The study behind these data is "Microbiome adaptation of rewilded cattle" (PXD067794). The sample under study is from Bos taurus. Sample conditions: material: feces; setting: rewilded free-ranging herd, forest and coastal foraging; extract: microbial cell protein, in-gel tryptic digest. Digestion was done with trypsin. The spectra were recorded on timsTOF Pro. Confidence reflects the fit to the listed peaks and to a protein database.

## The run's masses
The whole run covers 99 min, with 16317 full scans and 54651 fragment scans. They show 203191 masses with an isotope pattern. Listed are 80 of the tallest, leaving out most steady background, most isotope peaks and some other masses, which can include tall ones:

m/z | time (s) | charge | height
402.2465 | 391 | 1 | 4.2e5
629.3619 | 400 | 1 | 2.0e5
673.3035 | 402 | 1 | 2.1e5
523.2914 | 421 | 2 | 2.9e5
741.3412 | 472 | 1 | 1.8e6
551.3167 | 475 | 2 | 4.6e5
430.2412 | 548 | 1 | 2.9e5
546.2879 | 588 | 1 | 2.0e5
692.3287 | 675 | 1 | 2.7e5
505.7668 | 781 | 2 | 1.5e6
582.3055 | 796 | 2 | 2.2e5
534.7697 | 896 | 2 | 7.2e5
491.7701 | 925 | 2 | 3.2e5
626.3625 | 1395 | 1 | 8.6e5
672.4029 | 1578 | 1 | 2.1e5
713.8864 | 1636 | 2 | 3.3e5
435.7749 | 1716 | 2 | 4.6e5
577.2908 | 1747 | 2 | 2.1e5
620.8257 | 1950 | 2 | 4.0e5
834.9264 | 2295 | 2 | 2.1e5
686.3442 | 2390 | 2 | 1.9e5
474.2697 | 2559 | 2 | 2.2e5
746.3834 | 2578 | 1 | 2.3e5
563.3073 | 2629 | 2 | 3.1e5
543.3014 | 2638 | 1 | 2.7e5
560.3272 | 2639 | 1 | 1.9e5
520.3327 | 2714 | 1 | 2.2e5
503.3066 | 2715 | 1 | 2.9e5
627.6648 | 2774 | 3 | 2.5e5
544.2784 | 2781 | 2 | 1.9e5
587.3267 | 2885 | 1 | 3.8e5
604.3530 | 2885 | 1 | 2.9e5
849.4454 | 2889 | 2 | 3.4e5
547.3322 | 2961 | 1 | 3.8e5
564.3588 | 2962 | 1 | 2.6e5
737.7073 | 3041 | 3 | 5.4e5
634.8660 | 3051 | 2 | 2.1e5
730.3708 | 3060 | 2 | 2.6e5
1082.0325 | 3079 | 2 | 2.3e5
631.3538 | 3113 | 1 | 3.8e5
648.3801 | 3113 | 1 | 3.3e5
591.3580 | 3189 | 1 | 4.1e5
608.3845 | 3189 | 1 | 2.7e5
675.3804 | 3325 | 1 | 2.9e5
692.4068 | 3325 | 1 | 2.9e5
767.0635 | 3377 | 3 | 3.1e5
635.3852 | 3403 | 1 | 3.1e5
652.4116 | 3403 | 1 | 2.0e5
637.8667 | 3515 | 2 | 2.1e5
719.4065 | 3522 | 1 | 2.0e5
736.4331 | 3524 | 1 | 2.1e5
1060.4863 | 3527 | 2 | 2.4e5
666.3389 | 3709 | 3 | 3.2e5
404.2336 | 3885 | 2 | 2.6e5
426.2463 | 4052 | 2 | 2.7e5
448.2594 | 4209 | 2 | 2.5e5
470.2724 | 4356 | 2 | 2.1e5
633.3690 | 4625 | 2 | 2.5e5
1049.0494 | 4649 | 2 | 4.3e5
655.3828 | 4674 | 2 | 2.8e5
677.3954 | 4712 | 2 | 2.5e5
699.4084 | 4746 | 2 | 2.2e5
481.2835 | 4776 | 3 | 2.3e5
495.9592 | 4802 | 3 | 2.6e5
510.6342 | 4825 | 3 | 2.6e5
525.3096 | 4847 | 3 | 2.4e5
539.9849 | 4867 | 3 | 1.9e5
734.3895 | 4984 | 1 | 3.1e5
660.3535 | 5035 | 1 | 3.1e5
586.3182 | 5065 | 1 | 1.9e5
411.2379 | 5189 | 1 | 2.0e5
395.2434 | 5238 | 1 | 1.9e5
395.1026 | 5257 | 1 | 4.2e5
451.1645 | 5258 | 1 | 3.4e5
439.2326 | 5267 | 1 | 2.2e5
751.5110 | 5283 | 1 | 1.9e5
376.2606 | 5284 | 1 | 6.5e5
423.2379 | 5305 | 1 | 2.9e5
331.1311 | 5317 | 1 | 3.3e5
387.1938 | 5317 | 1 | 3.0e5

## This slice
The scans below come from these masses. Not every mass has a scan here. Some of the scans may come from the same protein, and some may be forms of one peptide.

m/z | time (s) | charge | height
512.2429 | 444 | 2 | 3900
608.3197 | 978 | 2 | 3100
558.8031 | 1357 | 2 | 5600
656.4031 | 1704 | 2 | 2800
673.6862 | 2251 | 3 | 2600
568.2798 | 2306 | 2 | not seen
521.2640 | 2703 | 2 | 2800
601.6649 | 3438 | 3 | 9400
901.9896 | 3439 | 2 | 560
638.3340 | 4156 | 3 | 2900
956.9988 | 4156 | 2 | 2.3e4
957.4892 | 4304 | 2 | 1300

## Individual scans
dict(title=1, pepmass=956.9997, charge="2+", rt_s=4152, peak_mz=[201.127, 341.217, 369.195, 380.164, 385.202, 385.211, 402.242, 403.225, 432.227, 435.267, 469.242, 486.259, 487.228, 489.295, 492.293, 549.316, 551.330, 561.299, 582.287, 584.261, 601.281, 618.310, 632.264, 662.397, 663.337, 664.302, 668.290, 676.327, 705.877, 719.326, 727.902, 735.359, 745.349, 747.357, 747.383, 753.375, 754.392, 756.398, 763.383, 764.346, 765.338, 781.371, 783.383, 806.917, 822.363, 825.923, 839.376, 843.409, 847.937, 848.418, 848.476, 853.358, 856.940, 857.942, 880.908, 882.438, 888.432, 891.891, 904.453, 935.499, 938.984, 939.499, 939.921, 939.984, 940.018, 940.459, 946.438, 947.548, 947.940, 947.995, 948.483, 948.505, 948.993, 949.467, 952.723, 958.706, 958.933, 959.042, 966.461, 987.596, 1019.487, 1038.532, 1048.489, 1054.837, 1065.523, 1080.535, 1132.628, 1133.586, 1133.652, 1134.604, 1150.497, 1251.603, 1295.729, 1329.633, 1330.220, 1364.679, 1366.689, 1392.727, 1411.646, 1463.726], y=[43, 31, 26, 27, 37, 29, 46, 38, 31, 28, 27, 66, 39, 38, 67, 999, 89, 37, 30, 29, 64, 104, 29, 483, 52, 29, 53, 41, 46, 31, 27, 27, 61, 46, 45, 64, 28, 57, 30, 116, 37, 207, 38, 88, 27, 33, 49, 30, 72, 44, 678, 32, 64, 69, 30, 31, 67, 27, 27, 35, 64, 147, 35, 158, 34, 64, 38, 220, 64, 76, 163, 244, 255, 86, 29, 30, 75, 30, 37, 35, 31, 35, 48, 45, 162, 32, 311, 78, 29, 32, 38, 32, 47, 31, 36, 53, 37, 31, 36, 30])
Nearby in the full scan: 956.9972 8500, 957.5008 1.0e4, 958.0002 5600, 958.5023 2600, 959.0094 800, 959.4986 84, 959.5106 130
Suggested sequence: LSTTTNYGQVWIGGFIR
Confidence: 0.99
Source protein: PRG3 protein (PRG3, A4IFU0)
Fragment annotation:
mz,ion
201.127,b2
385.211,b4-H2O
403.225,b4
435.267,y3
486.259,b5-H2O
492.293,y4
549.316,y5
601.281,b6-NH3
618.310,b6
662.397,y6
747.383,y13-NH3++
753.375,a7
764.346,b7-NH3
781.371,b7
847.937,y15-H2O++
848.418,y15-NH3++
848.476,y7
856.940,y15++
947.548,y8
947.995,precursor-H2O++
948.483,precursor-NH3++
966.461,b9
1048.489,b10-NH3
1065.523,b10
1132.628,y10
1251.603,b11
1364.679,b12
1392.727,y12-NH3

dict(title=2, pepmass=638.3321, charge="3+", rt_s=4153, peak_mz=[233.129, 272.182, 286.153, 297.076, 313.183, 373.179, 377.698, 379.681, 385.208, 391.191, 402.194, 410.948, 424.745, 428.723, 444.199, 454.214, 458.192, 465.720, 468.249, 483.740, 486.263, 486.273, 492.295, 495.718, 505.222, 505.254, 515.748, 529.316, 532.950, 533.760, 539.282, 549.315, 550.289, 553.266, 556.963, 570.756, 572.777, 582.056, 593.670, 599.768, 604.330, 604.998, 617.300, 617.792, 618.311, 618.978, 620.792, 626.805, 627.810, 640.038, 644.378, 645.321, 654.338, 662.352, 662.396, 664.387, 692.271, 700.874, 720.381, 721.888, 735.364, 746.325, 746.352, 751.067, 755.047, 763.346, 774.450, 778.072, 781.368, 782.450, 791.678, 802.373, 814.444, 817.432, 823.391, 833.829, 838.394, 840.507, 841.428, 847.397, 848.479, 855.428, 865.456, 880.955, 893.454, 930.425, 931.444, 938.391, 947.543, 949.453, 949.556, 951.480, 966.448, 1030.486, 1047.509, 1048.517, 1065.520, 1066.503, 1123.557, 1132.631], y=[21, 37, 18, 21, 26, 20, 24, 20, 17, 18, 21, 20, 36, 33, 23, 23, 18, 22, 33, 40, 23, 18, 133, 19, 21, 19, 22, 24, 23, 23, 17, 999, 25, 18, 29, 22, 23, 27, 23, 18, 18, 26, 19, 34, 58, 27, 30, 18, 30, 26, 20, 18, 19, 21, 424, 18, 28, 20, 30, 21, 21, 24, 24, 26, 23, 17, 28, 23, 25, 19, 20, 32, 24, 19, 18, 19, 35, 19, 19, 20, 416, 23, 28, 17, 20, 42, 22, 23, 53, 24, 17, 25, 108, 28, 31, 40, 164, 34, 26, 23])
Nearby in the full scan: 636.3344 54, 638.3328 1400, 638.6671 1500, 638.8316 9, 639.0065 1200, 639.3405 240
The same neutral mass as scan 1, at another charge and at about the same time. Shared peaks include that scan's b9, b10, y4, y5, y6, y7, y8 and y10.
Suggested sequence: LSTTTNYGQVWIGGFIR
Confidence: 0.99
Source protein: PRG3 protein (PRG3, A4IFU0)
Fragment annotation:
mz,ion
286.153,internal VW
385.208,b4-H2O
424.745,y7++
486.263,b5-H2O
492.295,y4
549.315,y5
618.311,b6
662.396,y6
781.368,b7
838.394,b8
848.479,y7
947.543,y8
966.448,b9
1047.509,b10-H2O
1048.517,b10-H2O 13C
1065.520,b10
1132.631,y10

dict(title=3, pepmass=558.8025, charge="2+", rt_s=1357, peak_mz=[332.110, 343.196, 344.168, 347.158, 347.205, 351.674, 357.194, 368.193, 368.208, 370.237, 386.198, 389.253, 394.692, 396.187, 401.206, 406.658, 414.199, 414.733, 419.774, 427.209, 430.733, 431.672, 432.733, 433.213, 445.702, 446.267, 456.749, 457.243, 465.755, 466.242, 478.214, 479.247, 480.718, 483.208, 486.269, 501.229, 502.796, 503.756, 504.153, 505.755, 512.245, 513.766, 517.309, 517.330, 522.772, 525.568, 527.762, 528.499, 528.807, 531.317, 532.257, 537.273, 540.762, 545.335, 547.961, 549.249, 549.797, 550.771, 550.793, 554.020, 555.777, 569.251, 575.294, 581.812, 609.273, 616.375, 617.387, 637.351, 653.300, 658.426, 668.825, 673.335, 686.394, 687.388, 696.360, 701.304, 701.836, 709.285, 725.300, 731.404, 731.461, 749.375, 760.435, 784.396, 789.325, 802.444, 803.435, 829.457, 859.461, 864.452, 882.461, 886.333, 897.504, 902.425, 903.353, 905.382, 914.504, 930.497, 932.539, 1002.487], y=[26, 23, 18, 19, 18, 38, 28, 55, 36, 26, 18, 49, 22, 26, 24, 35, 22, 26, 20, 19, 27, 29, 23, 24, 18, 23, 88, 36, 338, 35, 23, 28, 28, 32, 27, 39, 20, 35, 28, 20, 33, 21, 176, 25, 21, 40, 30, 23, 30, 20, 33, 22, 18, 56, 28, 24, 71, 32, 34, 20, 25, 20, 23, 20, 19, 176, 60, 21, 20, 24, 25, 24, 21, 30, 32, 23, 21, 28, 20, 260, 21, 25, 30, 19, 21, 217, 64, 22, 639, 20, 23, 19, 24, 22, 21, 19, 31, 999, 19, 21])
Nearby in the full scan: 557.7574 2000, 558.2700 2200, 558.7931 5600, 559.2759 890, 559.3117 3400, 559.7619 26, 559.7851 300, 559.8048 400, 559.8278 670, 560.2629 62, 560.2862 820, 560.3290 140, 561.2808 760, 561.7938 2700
Suggested sequence: SVAGADVQTLR
Confidence: 0.99
Source protein: Sulfhydryl oxidase (QSOX1, F1MM32)
Fragment annotation:
mz,ion
343.196,internal QTL
368.193,b5-H2O
386.198,b5
389.253,y3
414.199,internal ADVQ
456.749,y9-H2O++
457.243,y9-NH3++
465.755,y9++
501.229,b6
517.309,y4
549.797,precursor-H2O++
616.375,y5
731.404,y6
802.444,y7
859.461,y8
930.497,y9

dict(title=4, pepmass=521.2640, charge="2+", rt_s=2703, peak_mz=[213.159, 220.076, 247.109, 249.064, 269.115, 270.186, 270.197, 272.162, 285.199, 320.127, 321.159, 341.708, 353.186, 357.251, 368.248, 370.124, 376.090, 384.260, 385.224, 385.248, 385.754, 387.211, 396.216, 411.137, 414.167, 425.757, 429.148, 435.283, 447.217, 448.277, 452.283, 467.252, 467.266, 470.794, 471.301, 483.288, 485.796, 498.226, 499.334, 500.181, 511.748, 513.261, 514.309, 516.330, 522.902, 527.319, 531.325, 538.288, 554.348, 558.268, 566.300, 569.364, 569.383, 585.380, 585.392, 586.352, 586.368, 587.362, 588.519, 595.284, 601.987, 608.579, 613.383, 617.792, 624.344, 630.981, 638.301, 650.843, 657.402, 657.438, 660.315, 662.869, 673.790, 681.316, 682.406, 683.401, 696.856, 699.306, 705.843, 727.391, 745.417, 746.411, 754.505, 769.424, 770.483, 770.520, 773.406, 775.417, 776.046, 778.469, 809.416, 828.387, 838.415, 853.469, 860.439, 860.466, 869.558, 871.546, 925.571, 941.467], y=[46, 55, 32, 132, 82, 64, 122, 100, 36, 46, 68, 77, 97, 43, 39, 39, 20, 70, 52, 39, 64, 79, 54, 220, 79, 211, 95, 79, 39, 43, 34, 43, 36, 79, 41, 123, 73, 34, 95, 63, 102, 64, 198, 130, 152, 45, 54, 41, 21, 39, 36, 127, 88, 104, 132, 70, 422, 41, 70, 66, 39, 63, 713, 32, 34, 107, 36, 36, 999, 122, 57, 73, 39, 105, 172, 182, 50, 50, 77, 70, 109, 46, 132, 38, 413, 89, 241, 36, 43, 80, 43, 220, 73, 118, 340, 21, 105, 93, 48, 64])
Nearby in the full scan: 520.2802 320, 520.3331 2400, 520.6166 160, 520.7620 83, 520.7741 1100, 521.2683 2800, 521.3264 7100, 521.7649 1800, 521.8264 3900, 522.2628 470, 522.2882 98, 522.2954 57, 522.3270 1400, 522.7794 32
Suggested sequence: RLPFVC[Carbamidomethyl]SY
Confidence: 0.95
Source protein: PRG3 protein (PRG3, A4IFU0)
Fragment annotation:
mz,ion
269.115,y2
270.197,b2
387.211,b6++
411.137,y3-H2O
429.148,y3
514.309,b4
585.392,a5
613.383,b5
745.417,a6
773.406,b6
860.439,b7

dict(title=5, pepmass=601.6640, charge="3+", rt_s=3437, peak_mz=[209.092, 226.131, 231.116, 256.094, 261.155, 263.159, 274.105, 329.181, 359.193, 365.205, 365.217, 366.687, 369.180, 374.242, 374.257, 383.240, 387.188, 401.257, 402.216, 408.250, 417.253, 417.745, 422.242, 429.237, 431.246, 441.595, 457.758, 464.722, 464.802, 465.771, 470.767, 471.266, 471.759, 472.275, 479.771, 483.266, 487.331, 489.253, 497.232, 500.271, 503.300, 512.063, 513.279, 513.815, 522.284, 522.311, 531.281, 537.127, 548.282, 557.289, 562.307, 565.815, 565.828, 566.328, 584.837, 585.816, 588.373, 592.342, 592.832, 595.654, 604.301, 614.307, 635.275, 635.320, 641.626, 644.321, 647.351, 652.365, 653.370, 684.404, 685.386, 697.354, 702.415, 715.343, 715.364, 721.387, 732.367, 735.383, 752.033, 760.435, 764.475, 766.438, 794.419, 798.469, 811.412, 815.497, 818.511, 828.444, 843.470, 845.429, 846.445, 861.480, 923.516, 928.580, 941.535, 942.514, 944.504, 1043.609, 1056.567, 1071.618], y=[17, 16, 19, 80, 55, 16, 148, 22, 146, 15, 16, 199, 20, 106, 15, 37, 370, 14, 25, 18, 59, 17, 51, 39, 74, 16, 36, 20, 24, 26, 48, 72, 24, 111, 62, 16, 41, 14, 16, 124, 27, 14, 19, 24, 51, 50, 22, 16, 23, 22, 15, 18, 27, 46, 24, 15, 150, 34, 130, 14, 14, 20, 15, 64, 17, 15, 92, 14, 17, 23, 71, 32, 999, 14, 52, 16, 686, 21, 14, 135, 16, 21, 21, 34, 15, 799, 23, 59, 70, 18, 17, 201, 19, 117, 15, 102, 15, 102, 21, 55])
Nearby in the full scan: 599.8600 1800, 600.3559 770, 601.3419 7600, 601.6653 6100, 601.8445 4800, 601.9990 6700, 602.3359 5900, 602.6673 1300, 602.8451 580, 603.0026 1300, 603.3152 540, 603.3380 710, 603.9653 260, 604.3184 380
Suggested sequence: YRDLVITPIPSFPER
Confidence: 0.99
Source protein: Bile acid-CoA:amino acid N-acyltransferase (LOC530653, F1MBX4)
Fragment annotation:
mz,ion
366.687,y6++
422.242,b7-H2O++
431.246,b7++
470.767,b8-H2O++
471.759,y8++
479.771,b8++
513.279,y9-H2O++
522.284,y9++
548.282,b4
584.837,b10++
595.654,precursor-H2O+++
635.320,y5
647.351,b5
715.343,y6-NH3
732.367,y6
760.435,b6
843.470,b7-H2O
861.480,b7
942.514,y8
1071.618,b9

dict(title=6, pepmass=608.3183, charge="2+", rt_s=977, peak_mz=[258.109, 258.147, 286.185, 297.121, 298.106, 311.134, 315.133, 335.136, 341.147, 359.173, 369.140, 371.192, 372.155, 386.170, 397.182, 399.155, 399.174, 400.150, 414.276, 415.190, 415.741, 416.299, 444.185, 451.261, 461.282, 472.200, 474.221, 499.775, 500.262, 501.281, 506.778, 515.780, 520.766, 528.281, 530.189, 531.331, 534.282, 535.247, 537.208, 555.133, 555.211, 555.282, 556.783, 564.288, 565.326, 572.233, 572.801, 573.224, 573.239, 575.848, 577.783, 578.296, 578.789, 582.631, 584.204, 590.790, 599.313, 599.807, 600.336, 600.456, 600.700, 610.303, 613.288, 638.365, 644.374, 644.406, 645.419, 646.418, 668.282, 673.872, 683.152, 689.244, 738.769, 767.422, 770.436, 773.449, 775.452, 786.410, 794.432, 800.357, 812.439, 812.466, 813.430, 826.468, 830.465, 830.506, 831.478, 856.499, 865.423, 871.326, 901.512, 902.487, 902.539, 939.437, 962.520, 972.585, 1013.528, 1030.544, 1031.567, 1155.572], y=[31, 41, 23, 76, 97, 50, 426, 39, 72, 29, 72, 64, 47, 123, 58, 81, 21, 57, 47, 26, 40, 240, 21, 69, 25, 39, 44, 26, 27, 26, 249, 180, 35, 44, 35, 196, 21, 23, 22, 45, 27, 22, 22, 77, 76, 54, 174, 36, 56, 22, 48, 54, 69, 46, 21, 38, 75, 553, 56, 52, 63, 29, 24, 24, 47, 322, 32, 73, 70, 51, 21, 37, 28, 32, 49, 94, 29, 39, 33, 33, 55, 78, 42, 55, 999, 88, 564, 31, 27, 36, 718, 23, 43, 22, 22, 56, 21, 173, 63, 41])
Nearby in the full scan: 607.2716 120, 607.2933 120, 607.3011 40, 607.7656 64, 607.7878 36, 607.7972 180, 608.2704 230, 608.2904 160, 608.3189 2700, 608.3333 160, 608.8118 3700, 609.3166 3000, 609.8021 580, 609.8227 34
Suggested sequence: ANEAGELDLKR
Confidence: 0.99
Source protein: Bile acid-CoA:amino acid N-acyltransferase (LOC530653, F1MBX4)
Fragment annotation:
mz,ion
258.109,internal EAG
286.185,y2-NH3
297.121,b3-H2O
298.106,b3-NH3
315.133,b3
369.140,b4-NH3
371.192,internal AGEL
372.155,internal NEAG
386.170,b4
415.741,y7++
416.299,y3
451.261,y8++
506.778,y9-H2O++
515.780,y9++
531.331,y4
555.211,b6-NH3
564.288,y10-NH3++
572.233,b6
572.801,y10++
599.313,precursor-H2O++
599.807,precursor-NH3++
644.406,y5
668.282,b7-NH3
773.449,y6
800.357,b8
812.466,y7-H2O
830.465,y7
901.512,y8
1013.528,y9-NH3
1030.544,y9

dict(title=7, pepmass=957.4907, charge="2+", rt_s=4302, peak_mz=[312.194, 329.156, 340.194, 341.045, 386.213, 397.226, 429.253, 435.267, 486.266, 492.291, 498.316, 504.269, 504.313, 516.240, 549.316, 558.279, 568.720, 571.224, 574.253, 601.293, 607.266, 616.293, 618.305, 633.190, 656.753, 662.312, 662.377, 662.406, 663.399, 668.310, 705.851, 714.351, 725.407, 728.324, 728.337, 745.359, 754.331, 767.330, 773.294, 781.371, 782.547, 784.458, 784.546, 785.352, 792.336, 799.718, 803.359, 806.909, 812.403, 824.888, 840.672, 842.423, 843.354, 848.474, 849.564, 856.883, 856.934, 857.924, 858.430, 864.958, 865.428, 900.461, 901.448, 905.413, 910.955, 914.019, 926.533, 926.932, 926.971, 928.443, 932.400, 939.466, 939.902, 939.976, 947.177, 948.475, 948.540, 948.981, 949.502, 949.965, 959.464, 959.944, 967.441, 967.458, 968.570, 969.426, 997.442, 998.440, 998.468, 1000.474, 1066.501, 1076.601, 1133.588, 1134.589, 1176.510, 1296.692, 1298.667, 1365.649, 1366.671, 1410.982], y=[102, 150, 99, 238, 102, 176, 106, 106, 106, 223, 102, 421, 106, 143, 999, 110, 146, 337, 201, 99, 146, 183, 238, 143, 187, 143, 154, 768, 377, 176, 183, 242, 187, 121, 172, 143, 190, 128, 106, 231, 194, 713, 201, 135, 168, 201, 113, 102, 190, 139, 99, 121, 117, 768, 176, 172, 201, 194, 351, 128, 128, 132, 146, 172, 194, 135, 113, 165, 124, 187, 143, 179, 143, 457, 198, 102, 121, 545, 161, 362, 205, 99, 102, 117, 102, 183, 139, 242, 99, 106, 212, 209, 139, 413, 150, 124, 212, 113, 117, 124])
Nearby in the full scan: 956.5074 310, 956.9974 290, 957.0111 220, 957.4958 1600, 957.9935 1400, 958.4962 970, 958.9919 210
Against scan 1, this peptide measures about 0.98 Da heavier. Shared peaks include that scan's b6, b7, y3, y4, y5, y6 and y7. Shifted by that mass: that scan's b9 to 967.441, b10 to 1066.501, b12 to 1365.649, y10 to 1133.588.
Suggested sequence: LSTTTNYGQ[Deamidated]VWIGGFIR
Confidence: 0.95
Source protein: PRG3 protein (PRG3, A4IFU0)
Fragment annotation:
mz,ion
435.267,y3
492.291,y4
504.269,b5
549.316,y5
601.293,b6-NH3
618.305,b6
662.406,y6
705.851,y12++
781.371,b7
806.909,y14++
848.474,y7
948.475,precursor-H2O++
948.981,precursor-NH3++
967.441,b9
1066.501,b10
1076.601,y9
1133.588,y10
1296.692,y11
1365.649,b12

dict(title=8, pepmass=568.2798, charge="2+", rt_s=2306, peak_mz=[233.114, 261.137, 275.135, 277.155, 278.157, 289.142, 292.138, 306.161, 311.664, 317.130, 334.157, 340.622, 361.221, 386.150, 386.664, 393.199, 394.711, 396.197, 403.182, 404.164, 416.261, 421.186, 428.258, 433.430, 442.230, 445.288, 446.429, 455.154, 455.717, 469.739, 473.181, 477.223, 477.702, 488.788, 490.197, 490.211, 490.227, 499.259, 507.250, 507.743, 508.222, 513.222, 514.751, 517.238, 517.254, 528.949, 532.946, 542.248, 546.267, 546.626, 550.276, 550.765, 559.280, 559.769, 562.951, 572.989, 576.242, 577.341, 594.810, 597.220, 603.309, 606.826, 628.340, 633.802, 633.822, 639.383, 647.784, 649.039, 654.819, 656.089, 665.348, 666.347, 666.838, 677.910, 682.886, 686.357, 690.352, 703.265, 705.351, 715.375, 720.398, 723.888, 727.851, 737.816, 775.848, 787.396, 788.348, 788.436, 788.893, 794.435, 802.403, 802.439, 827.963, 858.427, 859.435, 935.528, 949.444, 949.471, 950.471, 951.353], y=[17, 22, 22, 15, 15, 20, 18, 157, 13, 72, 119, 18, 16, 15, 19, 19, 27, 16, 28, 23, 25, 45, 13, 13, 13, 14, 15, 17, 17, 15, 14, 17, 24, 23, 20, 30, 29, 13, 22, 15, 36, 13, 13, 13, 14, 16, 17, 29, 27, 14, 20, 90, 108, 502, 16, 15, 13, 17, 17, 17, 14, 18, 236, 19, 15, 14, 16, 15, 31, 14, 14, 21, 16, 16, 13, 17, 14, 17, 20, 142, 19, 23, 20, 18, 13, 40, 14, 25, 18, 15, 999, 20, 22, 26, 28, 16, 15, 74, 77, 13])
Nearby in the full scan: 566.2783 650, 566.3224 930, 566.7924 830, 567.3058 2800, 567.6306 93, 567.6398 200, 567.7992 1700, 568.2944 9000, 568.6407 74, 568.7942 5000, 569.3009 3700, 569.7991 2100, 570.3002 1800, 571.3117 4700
Suggested sequence: WFSSPDLQR
Confidence: 0.98
Source protein: Bile acid-CoA:amino acid N-acyltransferase (LOC530653, F1MBX4)
Fragment annotation:
mz,ion
306.161,a2
334.157,b2
403.182,b3-H2O
416.261,y3
421.186,b3
490.211,b4-H2O
508.222,b4
559.280,precursor-H2O++
559.769,precursor-NH3++
628.340,y5
715.375,y6
802.403,y7
949.471,y8
950.471,y8 13C

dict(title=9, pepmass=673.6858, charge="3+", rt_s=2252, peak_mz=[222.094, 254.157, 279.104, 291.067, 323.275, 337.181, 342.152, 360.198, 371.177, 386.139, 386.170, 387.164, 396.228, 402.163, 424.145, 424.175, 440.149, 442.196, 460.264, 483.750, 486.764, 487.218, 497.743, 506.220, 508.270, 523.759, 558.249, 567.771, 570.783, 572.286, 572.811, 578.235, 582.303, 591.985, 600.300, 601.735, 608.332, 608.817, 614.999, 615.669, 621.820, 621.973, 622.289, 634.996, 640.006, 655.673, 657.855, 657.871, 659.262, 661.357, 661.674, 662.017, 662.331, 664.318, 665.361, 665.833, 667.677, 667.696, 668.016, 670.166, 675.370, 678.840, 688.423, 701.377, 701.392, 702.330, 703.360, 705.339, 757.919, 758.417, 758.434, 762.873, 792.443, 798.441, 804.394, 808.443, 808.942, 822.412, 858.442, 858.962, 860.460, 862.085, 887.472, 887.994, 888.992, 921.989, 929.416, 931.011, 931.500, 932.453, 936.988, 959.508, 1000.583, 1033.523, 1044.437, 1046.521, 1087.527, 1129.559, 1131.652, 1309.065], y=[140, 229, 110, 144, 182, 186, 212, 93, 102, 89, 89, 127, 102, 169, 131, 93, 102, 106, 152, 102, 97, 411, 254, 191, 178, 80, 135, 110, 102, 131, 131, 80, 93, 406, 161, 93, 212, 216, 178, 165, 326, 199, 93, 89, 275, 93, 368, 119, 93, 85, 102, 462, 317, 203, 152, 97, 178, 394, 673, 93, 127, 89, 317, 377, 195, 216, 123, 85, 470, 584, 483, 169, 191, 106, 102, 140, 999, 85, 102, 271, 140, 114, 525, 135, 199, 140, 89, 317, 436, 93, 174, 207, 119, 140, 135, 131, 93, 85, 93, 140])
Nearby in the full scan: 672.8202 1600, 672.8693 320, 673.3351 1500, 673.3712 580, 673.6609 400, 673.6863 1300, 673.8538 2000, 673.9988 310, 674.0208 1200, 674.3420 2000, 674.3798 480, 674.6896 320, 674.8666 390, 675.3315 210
Suggested sequence: TGSGTTLSVAGADVQTLRER
Confidence: 0.99
Source protein: Sulfhydryl oxidase (QSOX1, F1MM32)
Fragment annotation:
mz,ion
386.170,b5-H2O
460.264,y3
487.218,b6-H2O
572.811,y10++
591.985,y17+++
600.300,b7-H2O
608.332,y11++
640.006,y19+++
657.855,y12++
667.677,precursor-H2O+++
668.016,precursor-NH3+++
701.377,y13++
705.339,b8
757.919,y14++
758.417,y14++ 13C
808.443,y15++
858.442,b18++
858.962,y16++
887.472,y17++
921.989,y18-H2O++
931.011,y18++
932.453,b11
959.508,y19++

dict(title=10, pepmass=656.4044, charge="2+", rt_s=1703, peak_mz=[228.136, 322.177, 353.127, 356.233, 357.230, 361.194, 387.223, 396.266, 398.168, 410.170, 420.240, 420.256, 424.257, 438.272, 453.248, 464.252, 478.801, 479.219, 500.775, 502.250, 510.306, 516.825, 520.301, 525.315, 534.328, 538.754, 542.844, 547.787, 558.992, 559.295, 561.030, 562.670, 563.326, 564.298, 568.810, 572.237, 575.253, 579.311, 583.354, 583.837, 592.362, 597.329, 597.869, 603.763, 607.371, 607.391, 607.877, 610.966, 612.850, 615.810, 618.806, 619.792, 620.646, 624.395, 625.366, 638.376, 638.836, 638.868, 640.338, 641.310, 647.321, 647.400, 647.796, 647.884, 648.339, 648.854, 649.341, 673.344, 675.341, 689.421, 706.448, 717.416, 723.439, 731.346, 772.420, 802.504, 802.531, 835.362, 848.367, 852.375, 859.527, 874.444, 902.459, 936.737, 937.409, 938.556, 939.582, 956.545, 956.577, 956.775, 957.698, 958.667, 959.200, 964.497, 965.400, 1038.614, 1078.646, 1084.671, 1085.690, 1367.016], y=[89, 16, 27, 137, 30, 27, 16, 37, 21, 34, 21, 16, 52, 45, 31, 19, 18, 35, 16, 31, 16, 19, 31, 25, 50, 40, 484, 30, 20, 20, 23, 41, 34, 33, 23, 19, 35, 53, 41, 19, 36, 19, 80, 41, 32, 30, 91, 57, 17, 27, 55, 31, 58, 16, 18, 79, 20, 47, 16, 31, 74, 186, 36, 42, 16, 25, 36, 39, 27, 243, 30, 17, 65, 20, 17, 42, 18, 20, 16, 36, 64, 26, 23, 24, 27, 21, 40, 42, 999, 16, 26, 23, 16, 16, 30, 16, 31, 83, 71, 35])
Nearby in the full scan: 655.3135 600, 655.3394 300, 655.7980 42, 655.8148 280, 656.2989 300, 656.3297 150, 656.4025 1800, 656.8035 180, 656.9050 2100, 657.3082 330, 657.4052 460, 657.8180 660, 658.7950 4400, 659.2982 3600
Suggested sequence: VQKPGIGVISVSK
Confidence: 0.99
Source protein: Bile acid-CoA:amino acid N-acyltransferase (LOC530653, F1MBX4)
Fragment annotation:
mz,ion
228.136,b2
356.233,b3
387.223,internal ISVS
420.240,y4
424.257,internal PGIGV
438.272,b9-NH3++
478.801,y10++
510.306,b5
534.328,y11-NH3++
542.844,y11++
583.354,b12++
597.869,y12-H2O++
647.400,precursor-H2O++
647.884,precursor-NH3++
689.421,y7
802.504,y8
859.527,y9
938.556,y10-H2O
956.577,y10
1078.646,b11
1084.671,y11

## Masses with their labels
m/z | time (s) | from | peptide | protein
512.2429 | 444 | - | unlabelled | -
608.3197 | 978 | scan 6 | ANEAGELDLKR | Bile acid-CoA:amino acid N-acyltransferase (F1MBX4)
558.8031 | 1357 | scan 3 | SVAGADVQTLR | QSOX1
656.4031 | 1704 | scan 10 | VQKPGIGVISVSK | Bile acid-CoA:amino acid N-acyltransferase (F1MBX4)
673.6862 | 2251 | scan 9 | TGSGTTLSVAGADVQTLRER | QSOX1
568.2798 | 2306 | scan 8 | WFSSPDLQR | Bile acid-CoA:amino acid N-acyltransferase (F1MBX4)
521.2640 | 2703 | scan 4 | RLPFVC[Carbamidomethyl]SY | PRG3
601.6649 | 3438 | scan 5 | YRDLVITPIPSFPER | Bile acid-CoA:amino acid N-acyltransferase (F1MBX4)
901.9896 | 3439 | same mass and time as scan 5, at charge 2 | YRDLVITPIPSFPER | Bile acid-CoA:amino acid N-acyltransferase (F1MBX4)
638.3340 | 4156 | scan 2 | LSTTTNYGQVWIGGFIR | PRG3
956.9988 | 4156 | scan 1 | LSTTTNYGQVWIGGFIR | PRG3
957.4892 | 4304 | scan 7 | LSTTTNYGQ[Deamidated]VWIGGFIR | PRG3

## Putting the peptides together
- Scans 1, 2, 4 and 7: 2 peptides of PRG3 protein (PRG3, A4IFU0). These scans cover residues 144-160 and 211-218 of its 218 residues.
- Scans 3 and 9: 2 peptides of Sulfhydryl oxidase (QSOX1, F1MM32). These scans cover residues 131-150 of its 750 residues.
- Scans 5, 6, 8 and 10: 4 peptides of Bile acid-CoA:amino acid N-acyltransferase (LOC530653, F1MBX4). These scans cover residues 117-127, 195-203, 288-300 and 334-348 of its 484 residues.